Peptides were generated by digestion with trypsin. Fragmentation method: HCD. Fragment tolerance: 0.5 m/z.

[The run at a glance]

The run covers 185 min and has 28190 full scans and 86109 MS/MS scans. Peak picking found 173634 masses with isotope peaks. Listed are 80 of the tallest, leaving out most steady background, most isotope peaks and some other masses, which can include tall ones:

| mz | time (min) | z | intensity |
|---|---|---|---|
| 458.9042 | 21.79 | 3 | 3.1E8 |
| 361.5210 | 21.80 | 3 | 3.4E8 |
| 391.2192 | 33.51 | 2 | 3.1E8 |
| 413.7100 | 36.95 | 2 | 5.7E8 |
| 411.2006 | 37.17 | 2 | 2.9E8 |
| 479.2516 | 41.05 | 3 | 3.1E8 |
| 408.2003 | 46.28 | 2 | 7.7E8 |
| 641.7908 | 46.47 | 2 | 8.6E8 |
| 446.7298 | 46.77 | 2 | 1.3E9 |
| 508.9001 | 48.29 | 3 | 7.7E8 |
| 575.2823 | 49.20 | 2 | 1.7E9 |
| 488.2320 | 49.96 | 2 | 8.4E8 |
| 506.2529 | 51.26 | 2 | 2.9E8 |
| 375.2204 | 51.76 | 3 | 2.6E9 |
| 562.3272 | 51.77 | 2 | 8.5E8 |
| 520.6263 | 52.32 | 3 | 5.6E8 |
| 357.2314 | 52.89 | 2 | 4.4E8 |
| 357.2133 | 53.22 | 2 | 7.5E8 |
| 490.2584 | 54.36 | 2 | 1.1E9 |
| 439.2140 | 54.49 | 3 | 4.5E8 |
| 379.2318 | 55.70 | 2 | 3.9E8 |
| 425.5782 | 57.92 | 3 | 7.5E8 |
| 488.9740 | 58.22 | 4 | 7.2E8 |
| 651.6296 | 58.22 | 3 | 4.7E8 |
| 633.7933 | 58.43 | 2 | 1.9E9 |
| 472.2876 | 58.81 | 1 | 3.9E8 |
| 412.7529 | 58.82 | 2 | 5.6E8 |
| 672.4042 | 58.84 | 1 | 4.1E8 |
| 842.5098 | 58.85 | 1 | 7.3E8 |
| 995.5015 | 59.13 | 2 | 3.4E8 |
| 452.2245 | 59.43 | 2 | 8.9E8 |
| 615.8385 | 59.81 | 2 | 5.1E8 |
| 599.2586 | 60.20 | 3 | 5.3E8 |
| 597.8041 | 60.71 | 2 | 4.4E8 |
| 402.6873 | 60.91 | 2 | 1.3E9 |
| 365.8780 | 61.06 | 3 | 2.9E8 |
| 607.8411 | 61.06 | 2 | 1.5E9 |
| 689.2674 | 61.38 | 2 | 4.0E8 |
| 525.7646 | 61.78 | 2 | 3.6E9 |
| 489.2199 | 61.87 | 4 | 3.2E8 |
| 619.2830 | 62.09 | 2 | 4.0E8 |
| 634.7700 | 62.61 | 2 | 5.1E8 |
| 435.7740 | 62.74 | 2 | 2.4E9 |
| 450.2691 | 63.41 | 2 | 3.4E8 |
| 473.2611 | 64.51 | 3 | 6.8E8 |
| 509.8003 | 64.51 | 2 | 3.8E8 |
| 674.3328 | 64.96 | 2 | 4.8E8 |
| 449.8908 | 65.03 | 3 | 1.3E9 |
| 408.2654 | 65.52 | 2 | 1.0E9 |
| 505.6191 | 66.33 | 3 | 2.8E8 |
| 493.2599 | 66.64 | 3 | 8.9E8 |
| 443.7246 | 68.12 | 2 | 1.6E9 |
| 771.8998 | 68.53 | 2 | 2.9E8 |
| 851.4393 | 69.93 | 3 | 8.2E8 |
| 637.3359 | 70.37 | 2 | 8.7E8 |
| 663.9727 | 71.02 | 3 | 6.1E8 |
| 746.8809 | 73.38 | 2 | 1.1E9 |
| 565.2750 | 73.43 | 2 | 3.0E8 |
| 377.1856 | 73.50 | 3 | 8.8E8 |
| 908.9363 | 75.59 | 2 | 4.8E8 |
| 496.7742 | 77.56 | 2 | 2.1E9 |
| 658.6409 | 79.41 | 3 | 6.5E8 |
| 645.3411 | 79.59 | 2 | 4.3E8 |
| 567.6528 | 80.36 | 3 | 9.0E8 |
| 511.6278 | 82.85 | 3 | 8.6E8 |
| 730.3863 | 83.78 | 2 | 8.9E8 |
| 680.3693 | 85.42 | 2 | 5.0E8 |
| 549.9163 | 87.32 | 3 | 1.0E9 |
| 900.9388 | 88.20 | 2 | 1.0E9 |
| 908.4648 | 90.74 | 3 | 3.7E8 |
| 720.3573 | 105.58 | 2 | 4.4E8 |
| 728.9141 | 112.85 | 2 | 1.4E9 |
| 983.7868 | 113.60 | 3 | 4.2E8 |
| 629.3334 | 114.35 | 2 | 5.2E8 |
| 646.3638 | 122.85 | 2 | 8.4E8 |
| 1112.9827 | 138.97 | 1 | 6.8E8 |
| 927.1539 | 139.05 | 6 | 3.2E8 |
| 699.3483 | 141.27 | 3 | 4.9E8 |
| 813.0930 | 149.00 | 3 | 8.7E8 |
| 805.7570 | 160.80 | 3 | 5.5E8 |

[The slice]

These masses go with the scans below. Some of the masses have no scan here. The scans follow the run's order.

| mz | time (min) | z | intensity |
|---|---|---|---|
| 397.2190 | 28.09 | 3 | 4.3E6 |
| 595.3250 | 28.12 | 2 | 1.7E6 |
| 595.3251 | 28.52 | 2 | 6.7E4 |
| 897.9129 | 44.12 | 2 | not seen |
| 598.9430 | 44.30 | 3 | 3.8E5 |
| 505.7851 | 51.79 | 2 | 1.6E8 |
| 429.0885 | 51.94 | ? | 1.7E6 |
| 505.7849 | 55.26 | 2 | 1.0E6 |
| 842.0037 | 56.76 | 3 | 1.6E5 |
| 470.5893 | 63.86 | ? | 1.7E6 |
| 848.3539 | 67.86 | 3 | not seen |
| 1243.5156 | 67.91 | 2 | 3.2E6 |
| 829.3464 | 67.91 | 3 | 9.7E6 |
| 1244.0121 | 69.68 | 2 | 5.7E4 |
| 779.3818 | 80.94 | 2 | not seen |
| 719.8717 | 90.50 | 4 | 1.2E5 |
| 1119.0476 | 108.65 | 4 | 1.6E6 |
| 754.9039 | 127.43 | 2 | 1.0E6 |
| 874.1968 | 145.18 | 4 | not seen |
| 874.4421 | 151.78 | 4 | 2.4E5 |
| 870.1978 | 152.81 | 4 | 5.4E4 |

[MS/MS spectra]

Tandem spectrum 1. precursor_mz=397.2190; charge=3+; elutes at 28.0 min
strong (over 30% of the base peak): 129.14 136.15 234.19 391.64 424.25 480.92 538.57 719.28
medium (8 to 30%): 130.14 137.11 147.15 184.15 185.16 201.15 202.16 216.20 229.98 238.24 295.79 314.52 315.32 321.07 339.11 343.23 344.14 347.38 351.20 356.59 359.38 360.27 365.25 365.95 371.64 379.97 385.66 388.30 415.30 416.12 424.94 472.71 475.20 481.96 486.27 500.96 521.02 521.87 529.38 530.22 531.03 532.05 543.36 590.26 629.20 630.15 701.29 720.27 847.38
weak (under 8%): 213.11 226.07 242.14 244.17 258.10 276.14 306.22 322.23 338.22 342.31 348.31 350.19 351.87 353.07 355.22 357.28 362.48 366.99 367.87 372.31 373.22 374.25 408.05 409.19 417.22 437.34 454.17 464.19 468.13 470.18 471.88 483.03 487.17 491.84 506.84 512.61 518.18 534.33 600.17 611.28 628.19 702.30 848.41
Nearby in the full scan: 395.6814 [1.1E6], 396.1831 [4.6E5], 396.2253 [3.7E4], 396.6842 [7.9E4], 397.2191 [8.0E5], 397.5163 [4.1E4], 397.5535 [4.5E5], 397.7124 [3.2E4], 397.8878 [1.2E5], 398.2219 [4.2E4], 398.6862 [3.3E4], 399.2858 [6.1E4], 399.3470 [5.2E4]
Ranking:
  NDLKEDKISK, probability 0.99
Explained peaks: 129.14 y1-H2O, 147.15 y1, 213.11 b2-NH3, 216.20 y2-H2O, 229.98 b2, 234.19 y2, 295.79 y5++, 343.23 b3, 347.38 y3, 391.64 p-H2O+++, 424.25 y7++, 475.20 y4, 480.92 y8++, 538.57 y9++, 590.26 y5, 719.28 y6, 720.27 y6 isotope, 847.38 y7, 848.41 y7 isotope

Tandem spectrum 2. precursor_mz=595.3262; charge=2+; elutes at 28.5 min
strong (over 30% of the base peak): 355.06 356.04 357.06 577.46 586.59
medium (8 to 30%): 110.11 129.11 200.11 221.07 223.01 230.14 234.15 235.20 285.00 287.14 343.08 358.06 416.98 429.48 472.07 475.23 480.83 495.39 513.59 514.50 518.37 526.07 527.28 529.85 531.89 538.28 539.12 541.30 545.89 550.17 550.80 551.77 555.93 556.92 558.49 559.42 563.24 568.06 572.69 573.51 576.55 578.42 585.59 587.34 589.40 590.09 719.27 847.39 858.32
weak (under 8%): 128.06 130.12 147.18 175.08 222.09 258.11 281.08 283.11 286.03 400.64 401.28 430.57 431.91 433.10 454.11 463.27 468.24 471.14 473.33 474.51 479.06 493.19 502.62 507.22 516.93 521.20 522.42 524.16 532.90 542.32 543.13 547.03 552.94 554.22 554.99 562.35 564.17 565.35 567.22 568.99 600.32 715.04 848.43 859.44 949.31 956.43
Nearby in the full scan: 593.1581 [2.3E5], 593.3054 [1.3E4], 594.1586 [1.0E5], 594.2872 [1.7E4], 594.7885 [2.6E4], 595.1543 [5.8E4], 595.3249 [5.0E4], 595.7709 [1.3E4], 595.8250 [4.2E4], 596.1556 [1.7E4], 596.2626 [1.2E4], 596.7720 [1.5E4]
Same neutral mass as scan 1, at another charge. The peaks in common include that scan's b3, y1, y2, y4, y6, y7, y8++ and y9++.
Ranking:
  NDLKEDKISK, probability 0.99
Explained peaks: 129.11 y1-H2O, 147.18 y1, 230.14 b2, 234.15 y2, 343.08 b3, 454.11 b4-NH3, 471.14 b4, 475.23 y4, 480.83 y8++, 538.28 y9++, 586.59 p-H2O++, 600.32 b5, 719.27 y6, 847.39 y7, 848.43 y7 isotope, 956.43 b8

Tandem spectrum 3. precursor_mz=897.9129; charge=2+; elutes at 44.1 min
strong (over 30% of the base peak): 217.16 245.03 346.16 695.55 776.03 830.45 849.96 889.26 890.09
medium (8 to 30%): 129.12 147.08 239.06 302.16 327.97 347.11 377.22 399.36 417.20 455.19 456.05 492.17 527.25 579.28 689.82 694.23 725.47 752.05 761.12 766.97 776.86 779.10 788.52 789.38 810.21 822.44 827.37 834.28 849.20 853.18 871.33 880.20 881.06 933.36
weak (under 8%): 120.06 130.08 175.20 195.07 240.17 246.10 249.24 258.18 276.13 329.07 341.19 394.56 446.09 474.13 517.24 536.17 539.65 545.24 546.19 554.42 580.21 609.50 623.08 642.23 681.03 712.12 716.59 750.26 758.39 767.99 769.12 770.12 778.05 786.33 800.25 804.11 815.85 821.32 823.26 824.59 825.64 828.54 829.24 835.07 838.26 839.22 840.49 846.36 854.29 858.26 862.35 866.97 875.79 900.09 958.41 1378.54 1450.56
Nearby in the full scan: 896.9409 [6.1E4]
Ranking:
  PFTAGANGEQKDSDTEK, probability 0.99
Explained peaks: 120.06 F immonium, 129.12 y1-H2O, 147.08 y1, 217.16 a2, 245.03 b2, 258.18 y2-H2O, 276.13 y2, 346.16 b3, 377.22 y3, 417.20 b4, 492.17 y4, 517.24 a6, 527.25 b6-H2O, 545.24 b6, 579.28 y5, 580.21 y5 isotope, 642.23 b7-NH3, 689.82 y13++, 694.23 y6, 725.47 y14++, 766.97 y15-H2O++, 776.03 y15++, 822.44 y7, 823.26 y7 isotope, 827.37 b9-H2O, 828.54 b9-H2O isotope, 889.26 p-H2O++, 933.36 y8-NH3, 1378.54 y13

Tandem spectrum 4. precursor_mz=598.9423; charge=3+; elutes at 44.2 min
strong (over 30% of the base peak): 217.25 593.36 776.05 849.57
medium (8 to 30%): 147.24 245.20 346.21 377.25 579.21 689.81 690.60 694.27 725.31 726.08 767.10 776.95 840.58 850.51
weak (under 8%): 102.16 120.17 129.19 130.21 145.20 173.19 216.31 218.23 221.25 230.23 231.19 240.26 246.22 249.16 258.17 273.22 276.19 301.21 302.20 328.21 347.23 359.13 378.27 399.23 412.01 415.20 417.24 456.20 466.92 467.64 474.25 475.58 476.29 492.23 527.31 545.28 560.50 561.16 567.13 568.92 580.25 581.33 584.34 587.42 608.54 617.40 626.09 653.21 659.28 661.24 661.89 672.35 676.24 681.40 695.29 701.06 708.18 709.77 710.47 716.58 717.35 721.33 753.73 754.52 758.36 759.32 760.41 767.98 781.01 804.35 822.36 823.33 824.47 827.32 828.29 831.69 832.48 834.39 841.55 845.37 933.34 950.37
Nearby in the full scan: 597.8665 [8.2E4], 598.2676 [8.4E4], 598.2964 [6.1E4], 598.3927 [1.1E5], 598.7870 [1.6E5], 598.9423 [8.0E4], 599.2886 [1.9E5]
Same neutral mass as scan 3, at another charge and at about the same time. Shared peaks include that scan's y2, y3, y5, y6, y7, y13++, y14++ and y15++.
Ranking:
  PFTAGANGEQKDSDTEK, probability 0.99
Explained peaks: 120.17 F immonium, 147.24 y1, 217.25 a2, 245.20 b2, 258.17 y2-H2O, 276.19 y2, 328.21 b3-H2O, 346.21 b3, 377.25 y3, 378.27 y3 isotope, 399.23 b4-H2O, 417.24 b4, 545.28 b6, 568.92 y10++, 579.21 y5, 580.25 y5 isotope, 593.36 p-H2O+++, 689.81 y13++, 694.27 y6, 695.29 y6 isotope, 725.31 y14++, 767.10 y15-H2O++, 776.05 y15++, 822.36 y7, 823.33 y7 isotope, 840.58 y16-H2O++, 849.57 y16++, 950.37 y8

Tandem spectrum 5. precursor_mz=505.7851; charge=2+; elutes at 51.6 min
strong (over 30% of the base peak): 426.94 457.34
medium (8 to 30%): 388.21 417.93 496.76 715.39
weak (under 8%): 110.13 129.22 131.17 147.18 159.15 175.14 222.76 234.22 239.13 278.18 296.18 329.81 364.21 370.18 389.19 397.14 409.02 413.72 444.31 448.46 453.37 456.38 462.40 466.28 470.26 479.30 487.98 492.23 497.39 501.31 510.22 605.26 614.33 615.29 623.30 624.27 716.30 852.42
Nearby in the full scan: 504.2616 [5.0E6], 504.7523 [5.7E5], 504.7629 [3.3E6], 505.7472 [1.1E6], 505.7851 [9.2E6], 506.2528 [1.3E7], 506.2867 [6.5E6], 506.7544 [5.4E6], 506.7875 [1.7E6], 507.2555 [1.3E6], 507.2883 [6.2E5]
Ranking:
  SAHTILPGSK, probability 0.99
Explained peaks: 110.13 H immonium, 147.18 y1, 159.15 b2, 278.18 b3-H2O, 296.18 b3, 388.21 y4, 389.19 y4 isotope, 397.14 b4, 417.93 y8-H2O++, 426.94 y8++, 453.37 y9-H2O++, 462.40 y9++, 496.76 p-H2O++, 501.31 y5, 510.22 b5, 614.33 y6, 615.29 y6 isotope, 623.30 b6, 624.27 b6 isotope, 715.39 y7, 716.30 y7 isotope

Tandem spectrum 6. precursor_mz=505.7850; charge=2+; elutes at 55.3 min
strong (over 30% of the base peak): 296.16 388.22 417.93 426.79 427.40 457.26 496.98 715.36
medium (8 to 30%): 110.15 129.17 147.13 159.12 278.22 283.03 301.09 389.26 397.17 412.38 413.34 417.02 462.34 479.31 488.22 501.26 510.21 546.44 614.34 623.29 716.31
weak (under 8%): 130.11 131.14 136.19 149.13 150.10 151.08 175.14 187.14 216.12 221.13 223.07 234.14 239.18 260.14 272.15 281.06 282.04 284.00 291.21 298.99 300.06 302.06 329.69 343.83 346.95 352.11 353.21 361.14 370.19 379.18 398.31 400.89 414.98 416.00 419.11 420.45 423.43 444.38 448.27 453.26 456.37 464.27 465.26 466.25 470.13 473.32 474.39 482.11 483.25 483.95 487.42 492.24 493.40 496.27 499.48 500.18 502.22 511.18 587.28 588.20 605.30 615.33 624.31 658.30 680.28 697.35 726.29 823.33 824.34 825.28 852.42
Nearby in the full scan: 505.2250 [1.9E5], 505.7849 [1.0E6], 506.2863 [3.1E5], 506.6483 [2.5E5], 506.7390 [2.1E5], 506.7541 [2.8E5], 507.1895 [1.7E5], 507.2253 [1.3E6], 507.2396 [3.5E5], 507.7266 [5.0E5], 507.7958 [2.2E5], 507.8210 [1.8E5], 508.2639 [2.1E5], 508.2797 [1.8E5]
The same precursor as scan 5, but 4 min later. The peaks in common include scan 5's b6, y1, y4, y5, y6, y7, y8++ and y9++.
Ranking:
  SAHTILPGSK, probability 0.99
Explained peaks: 110.15 H immonium, 129.17 y1-H2O, 147.13 y1, 159.12 b2, 216.12 y2-H2O, 234.14 y2, 278.22 b3-H2O, 291.21 y3, 296.16 b3, 370.19 y4-H2O, 379.18 b4-H2O, 388.22 y4, 389.26 y4 isotope, 397.17 b4, 398.31 b4 isotope, 426.79 y8++, 462.34 y9++, 483.25 y5-H2O, 492.24 b5-H2O, 496.98 p-H2O++, 501.26 y5, 502.22 y5 isotope, 510.21 b5, 511.18 b5 isotope, 605.30 b6-H2O, 614.34 y6, 615.33 y6 isotope, 623.29 b6, 624.31 b6 isotope, 697.35 y7-H2O, 715.36 y7, 716.31 y7 isotope, 852.42 y8

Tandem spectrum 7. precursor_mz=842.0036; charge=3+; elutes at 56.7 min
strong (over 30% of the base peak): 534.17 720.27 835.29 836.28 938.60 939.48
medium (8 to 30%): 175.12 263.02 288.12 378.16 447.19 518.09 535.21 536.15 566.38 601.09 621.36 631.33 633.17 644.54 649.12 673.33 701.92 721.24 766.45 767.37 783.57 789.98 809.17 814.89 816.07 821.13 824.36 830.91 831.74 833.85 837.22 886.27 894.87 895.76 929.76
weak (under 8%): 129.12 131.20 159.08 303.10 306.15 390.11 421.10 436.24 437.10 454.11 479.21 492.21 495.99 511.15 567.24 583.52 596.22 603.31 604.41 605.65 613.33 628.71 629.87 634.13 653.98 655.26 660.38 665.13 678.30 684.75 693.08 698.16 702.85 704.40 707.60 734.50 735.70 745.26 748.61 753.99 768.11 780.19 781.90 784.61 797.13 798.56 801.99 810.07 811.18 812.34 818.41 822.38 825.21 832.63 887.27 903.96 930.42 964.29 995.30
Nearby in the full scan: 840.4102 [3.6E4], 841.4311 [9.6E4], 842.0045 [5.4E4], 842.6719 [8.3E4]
Ranking: none found

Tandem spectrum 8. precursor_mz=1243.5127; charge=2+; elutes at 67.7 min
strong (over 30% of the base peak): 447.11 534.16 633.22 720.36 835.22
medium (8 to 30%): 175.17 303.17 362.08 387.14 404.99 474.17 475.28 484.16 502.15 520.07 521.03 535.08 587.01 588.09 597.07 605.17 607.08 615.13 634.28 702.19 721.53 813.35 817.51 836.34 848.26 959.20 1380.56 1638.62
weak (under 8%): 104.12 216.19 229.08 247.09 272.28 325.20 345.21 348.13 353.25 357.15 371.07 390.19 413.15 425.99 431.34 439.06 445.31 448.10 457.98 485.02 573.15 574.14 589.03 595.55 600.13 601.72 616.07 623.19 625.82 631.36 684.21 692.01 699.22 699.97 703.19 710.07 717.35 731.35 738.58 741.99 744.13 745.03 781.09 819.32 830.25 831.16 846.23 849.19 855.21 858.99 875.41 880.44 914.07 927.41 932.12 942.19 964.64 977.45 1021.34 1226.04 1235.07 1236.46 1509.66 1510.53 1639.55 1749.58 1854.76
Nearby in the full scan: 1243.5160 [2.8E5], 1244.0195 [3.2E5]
Ranking:
  GTMDDISQEEGSSQGEDSVSGSQR, probability 0.99
Explained peaks: 104.12 M immonium, 175.17 y1, 303.17 y2, 387.14 b4-H2O, 390.19 y3, 404.99 b4, 447.11 y4, 448.10 y4 isotope, 502.15 b5-H2O, 520.07 b5, 521.03 b5 isotope, 534.16 y5, 535.08 y5 isotope, 605.17 a6, 615.13 b6-H2O, 616.07 b6-H2O isotope, 633.22 b6 or y6, 702.19 b7-H2O, 703.19 b7-H2O isotope, 720.36 y7, 721.53 y7 isotope, 830.25 b8-H2O, 835.22 y8, 836.34 y8 isotope, 848.26 b8, 849.19 b8 isotope, 959.20 b9-H2O, 977.45 b9, 1021.34 y10, 1236.46 y12, 1380.56 y14, 1509.66 y15, 1510.53 y15 isotope, 1638.62 y16, 1639.55 y16 isotope

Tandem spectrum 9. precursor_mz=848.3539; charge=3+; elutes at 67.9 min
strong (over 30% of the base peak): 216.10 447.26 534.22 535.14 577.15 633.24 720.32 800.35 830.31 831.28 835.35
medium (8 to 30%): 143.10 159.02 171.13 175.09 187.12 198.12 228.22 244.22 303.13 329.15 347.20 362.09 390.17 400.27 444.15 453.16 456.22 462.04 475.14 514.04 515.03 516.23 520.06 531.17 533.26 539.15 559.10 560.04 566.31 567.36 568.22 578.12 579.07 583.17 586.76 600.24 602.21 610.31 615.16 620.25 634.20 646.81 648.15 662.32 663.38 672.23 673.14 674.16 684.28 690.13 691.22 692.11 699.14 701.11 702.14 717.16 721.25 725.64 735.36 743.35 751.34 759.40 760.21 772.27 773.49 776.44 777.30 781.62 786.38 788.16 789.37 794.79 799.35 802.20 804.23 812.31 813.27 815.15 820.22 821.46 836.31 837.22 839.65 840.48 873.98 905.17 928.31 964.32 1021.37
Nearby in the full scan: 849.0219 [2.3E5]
Relative to scan 8, this peptide measures about 57.03 Da heavier. The peaks in common include scan 8's y1, y2, y3, y4, y5, y7, y8 and y10. Shifted by that mass: that scan's b4 to 462.04, b5 to 577.15.
Ranking:
  [Carbamidomethyl]-GTMDDISQEEGSSQGEDSVSGSQR, probability 0.65
  none of these, probability 0.35
Explained peaks: 175.09 y1, 216.10 b2, 303.13 y2, 390.17 y3, 444.15 b4-H2O, 447.26 y4, 462.04 b4, 534.22 y5, 535.14 y5 isotope, 559.10 b5-H2O, 560.04 b5-H2O isotope, 577.15 b5, 578.12 b5 isotope, 633.24 y6, 634.20 y6 isotope, 672.23 b6-H2O, 720.32 y7, 721.25 y7 isotope, 835.35 y8, 836.31 y8 isotope, 964.32 y9, 1021.37 y10

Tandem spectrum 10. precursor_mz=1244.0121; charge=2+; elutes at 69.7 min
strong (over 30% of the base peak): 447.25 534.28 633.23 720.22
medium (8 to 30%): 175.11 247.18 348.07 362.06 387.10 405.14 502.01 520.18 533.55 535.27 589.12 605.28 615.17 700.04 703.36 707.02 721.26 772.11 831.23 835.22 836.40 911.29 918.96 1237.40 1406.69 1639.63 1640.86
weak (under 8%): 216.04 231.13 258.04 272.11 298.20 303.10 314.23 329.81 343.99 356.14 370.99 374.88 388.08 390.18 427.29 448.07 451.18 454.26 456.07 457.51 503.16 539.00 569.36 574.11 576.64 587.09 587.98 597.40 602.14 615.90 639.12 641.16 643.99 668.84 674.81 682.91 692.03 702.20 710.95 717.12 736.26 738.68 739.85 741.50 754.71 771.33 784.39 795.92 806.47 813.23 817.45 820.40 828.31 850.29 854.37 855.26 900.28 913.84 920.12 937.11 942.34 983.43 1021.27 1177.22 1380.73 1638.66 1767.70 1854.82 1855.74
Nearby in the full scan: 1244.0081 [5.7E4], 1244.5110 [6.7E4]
Ranking:
  GTMDDISQEEGSSQ[Deamidated]GEDSVSGSQR, probability 0.45
  GTMDDISQ[Deamidated]EEGSSQGEDSVSGSQR, probability 0.25
  GTMDDISQEEGSSQGEDSVSGSQR at M+1, probability 0.10
  none of these, probability 0.20
Explained peaks, assuming the first: 175.11 y1, 272.11 b3-H2O, 303.10 y2, 387.10 b4-H2O, 390.18 y3, 405.14 b4, 447.25 y4, 448.07 y4 isotope, 502.01 b5-H2O, 520.18 b5, 534.28 y5, 535.27 y5 isotope, 605.28 a6, 615.17 b6-H2O, 633.23 b6 or y6, 702.20 b7-H2O, 703.36 y7-NH3, 720.22 b7, 721.26 b7 isotope, 817.45 y8-H2O, 831.23 b8-NH3, 835.22 y8, 836.40 y8 isotope, 918.96 y18-H2O++, 1021.27 y10, 1237.40 y12, 1639.63 y16

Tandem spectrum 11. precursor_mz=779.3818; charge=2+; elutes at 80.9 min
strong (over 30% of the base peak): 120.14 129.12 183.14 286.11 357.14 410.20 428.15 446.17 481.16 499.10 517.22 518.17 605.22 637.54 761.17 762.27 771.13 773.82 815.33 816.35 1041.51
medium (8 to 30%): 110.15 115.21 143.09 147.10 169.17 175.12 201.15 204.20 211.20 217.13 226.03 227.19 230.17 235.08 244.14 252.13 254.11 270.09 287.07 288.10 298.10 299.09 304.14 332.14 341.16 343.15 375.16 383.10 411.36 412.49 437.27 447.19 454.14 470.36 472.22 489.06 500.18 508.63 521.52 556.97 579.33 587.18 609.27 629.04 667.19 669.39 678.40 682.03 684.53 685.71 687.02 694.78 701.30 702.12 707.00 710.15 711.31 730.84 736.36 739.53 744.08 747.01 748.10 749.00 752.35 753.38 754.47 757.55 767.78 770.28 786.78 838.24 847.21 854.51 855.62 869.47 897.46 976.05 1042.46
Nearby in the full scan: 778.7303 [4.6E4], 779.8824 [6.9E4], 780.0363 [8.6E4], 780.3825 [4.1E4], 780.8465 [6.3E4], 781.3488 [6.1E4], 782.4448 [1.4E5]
Ranking:
  AASSEAPEPLSWGAGK, probability 0.99
Explained peaks: 129.12 y1-H2O, 143.09 b2, 147.10 y1, 204.20 y2, 230.17 b3, 299.09 b4-H2O, 332.14 y4, 428.15 b5-H2O, 446.17 b5, 447.19 b5 isotope, 499.10 b6-H2O, 517.22 b6, 518.17 y5, 605.22 y6, 701.30 y7-NH3, 770.28 p-H2O++, 771.13 p-NH3++, 815.33 y8, 816.35 y8 isotope, 1041.51 y10, 1042.46 y10 isotope

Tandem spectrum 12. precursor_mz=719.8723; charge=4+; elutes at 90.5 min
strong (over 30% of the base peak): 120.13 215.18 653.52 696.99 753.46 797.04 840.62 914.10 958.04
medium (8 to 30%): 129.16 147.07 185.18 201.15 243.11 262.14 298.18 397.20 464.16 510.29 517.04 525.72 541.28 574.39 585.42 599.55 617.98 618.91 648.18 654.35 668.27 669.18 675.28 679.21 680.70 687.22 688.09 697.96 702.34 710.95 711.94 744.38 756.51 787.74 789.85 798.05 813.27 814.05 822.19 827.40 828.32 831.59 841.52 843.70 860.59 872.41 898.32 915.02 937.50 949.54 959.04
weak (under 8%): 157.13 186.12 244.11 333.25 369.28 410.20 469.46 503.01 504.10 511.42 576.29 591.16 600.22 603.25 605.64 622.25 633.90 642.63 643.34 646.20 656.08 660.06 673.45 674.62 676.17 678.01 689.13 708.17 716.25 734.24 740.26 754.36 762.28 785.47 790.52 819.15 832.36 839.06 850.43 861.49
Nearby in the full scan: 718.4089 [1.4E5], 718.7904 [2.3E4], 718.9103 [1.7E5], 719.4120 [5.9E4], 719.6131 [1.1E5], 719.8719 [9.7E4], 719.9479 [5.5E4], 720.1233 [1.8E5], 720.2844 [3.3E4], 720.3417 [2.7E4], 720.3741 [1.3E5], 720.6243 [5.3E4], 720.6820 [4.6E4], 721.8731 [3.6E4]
Ranking:
  SPLVLKDPSLFSSLSASSTSSHGSSAAQK, probability 0.99
Explained peaks: 120.13 F immonium, 147.07 y1, 157.13 a2, 185.18 b2, 298.18 b3, 397.20 b4, 510.29 b5, 574.39 y12++ or y6-NH3, 599.55 b11++, 617.98 y13++, 648.18 y7, 653.52 y14++, 696.99 y15++, 753.46 b7 or y16++, 785.47 y8, 797.04 y17++, 822.19 b16++, 840.62 y18++, 850.43 b8, 872.41 y9, 914.10 y19++, 937.50 b9

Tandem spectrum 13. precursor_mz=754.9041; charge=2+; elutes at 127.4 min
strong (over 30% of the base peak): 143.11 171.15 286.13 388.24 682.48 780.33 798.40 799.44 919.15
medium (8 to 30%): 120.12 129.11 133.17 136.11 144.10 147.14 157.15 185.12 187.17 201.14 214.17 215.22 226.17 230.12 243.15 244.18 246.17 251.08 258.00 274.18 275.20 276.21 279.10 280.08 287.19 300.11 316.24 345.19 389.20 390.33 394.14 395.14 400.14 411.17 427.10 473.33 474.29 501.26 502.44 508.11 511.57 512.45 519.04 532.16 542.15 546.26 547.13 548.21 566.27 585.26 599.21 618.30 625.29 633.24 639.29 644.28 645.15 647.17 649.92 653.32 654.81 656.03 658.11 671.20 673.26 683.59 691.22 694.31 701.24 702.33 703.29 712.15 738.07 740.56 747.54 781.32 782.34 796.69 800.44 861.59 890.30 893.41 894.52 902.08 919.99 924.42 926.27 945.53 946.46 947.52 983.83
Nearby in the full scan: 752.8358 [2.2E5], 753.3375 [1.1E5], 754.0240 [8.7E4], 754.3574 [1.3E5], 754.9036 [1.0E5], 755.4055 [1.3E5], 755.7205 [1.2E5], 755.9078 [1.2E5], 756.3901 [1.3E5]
Ranking:
  GIDYDFPSLILQK, probability 0.98
Explained peaks: 120.12 F immonium, 129.11 y1-H2O, 136.11 Y immonium, 143.11 a2, 147.14 y1, 171.15 b2, 275.20 y2, 286.13 b3, 388.24 y3, 501.26 y4, 546.26 b5-H2O, 798.40 y7, 945.53 y8

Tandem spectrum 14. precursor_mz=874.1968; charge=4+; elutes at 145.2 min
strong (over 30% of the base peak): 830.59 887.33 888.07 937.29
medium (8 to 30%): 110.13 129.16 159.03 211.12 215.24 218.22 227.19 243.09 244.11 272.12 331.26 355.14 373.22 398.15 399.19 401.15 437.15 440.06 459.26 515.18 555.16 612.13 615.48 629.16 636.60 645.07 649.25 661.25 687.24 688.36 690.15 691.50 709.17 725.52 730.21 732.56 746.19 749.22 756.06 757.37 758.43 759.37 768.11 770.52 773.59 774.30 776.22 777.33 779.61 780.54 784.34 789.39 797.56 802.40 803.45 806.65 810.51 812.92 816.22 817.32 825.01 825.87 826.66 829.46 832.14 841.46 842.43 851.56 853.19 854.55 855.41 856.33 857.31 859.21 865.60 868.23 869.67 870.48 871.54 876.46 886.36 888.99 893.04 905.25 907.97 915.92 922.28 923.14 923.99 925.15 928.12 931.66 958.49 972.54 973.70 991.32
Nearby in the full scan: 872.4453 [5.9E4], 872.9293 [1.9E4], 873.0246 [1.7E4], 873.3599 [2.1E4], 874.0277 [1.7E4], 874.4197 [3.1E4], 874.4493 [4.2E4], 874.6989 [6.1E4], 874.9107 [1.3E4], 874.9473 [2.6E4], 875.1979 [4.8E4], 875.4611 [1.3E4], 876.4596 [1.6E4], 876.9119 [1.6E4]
Ranking:
  TGIENGDM[Oxidation]PEQIVIHALQC[Carbamidomethyl]THYVILWQLAK, probability 0.99
Explained peaks: 110.13 H immonium, 218.22 y2, 244.11 a3, 272.12 b3, 331.26 y3, 401.15 b4, 459.26 y4, 515.18 b5, 687.24 b7, 830.59 y13++, 871.54 y7, 887.33 y14++ or y22+++

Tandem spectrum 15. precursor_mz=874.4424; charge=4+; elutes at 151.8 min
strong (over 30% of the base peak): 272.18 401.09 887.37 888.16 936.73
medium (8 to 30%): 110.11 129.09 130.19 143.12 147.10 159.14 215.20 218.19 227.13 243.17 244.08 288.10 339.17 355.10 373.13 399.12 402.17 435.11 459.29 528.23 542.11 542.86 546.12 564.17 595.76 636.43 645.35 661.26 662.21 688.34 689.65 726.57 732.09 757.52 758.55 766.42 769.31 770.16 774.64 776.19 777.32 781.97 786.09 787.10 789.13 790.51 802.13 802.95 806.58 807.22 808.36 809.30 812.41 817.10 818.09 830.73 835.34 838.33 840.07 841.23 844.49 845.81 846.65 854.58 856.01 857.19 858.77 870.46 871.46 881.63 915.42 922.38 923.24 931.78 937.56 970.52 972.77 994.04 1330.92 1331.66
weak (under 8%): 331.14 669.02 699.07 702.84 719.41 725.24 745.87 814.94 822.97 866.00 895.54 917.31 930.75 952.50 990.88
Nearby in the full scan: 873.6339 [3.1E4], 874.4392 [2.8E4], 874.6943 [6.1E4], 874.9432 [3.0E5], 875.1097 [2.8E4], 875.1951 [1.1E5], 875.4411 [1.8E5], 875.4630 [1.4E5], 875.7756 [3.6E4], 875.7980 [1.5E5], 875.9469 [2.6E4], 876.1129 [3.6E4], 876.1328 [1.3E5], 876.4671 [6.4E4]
Relative to scan 14, the neutral mass is about 0.98 Da heavier. The peaks in common include that scan's b3, b4, y2, y3 and y4.
Ranking:
  TGIEN[Deamidated]GDM[Oxidation]PEQIVIHALQC[Carbamidomethyl]THYVILWQLAK, probability 0.90
Explained peaks: 110.11 H immonium, 129.09 y1-H2O, 147.10 y1, 218.19 y2, 272.18 b3, 331.14 y3, 401.09 b4, 402.17 b4 isotope, 459.29 y4, 645.35 y5, 688.34 b7, 699.07 y17+++, 758.55 y6, 766.42 y12++, 835.34 b8, 887.37 y14++ or y22+++, 936.73 y23+++, 970.52 y8, 990.88 y16++, 1330.92 y22++

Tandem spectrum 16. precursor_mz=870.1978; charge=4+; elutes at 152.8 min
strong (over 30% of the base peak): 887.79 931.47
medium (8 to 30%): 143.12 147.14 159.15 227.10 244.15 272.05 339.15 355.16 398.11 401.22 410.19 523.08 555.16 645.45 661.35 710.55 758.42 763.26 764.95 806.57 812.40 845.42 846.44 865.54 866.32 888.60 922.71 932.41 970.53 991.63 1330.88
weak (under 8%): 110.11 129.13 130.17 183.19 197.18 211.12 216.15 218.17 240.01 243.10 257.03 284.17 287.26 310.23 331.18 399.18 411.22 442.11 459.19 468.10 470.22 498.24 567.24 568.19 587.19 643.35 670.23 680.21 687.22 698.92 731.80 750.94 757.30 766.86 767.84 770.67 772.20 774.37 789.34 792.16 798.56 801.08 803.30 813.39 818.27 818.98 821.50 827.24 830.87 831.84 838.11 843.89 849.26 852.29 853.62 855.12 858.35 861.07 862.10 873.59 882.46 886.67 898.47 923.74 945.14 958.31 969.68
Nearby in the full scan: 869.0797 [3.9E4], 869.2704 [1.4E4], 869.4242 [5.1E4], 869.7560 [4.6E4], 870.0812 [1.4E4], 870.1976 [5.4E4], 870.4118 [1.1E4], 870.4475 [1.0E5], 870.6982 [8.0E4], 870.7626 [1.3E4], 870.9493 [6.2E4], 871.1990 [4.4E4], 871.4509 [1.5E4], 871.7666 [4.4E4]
Relative to scan 14, this peptide measures about 16.00 Da lighter. Recurring here: that scan's b3, b4, b7, y2, y3 and y4.
Ranking:
  TGIENGDMPEQIVIHALQC[Carbamidomethyl]THYVILWQLAK, probability 0.99
Explained peaks: 110.11 H immonium, 129.13 y1-H2O, 147.14 y1, 218.17 y2, 244.15 a3, 272.05 b3, 331.18 y3, 401.22 b4, 459.19 y4, 498.24 b5-NH3, 555.16 b6-NH3, 645.45 y5, 661.35 y16+++, 670.23 b7-NH3, 687.22 b7, 758.42 y6, 812.40 y20+++, 818.27 b8, 887.79 y22+++, 922.71 y15++, 931.47 y23+++, 970.53 y8, 1330.88 y22++

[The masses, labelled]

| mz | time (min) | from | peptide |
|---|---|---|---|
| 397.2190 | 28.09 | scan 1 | NDLKEDKISK |
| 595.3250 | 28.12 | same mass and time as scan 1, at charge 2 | NDLKEDKISK |
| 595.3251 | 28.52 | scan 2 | NDLKEDKISK |
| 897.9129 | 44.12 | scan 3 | PFTAGANGEQKDSDTEK |
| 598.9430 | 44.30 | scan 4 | PFTAGANGEQKDSDTEK |
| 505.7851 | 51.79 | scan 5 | SAHTILPGSK |
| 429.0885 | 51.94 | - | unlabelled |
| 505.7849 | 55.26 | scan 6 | SAHTILPGSK |
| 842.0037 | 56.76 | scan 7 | unlabelled |
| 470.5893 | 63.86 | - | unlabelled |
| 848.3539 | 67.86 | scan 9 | [Carbamidomethyl]-GTMDDISQEEGSSQGEDSVSGSQR (uncertain) |
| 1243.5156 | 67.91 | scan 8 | GTMDDISQEEGSSQGEDSVSGSQR |
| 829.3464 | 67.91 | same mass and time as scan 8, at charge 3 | GTMDDISQEEGSSQGEDSVSGSQR |
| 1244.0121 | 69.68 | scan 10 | GTMDDISQEEGSSQ[Deamidated]GEDSVSGSQR (modification uncertain) |
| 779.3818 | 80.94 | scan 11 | AASSEAPEPLSWGAGK |
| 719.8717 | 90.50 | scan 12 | SPLVLKDPSLFSSLSASSTSSHGSSAAQK |
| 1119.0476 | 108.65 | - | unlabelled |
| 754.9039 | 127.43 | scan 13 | GIDYDFPSLILQK |
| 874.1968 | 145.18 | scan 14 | TGIENGDM[Oxidation]PEQIVIHALQC[Carbamidomethyl]THYVILWQLAK |
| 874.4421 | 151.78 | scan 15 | TGIEN[Deamidated]GDM[Oxidation]PEQIVIHALQC[Carbamidomethyl]THYVILWQLAK |
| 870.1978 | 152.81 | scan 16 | TGIENGDMPEQIVIHALQC[Carbamidomethyl]THYVILWQLAK |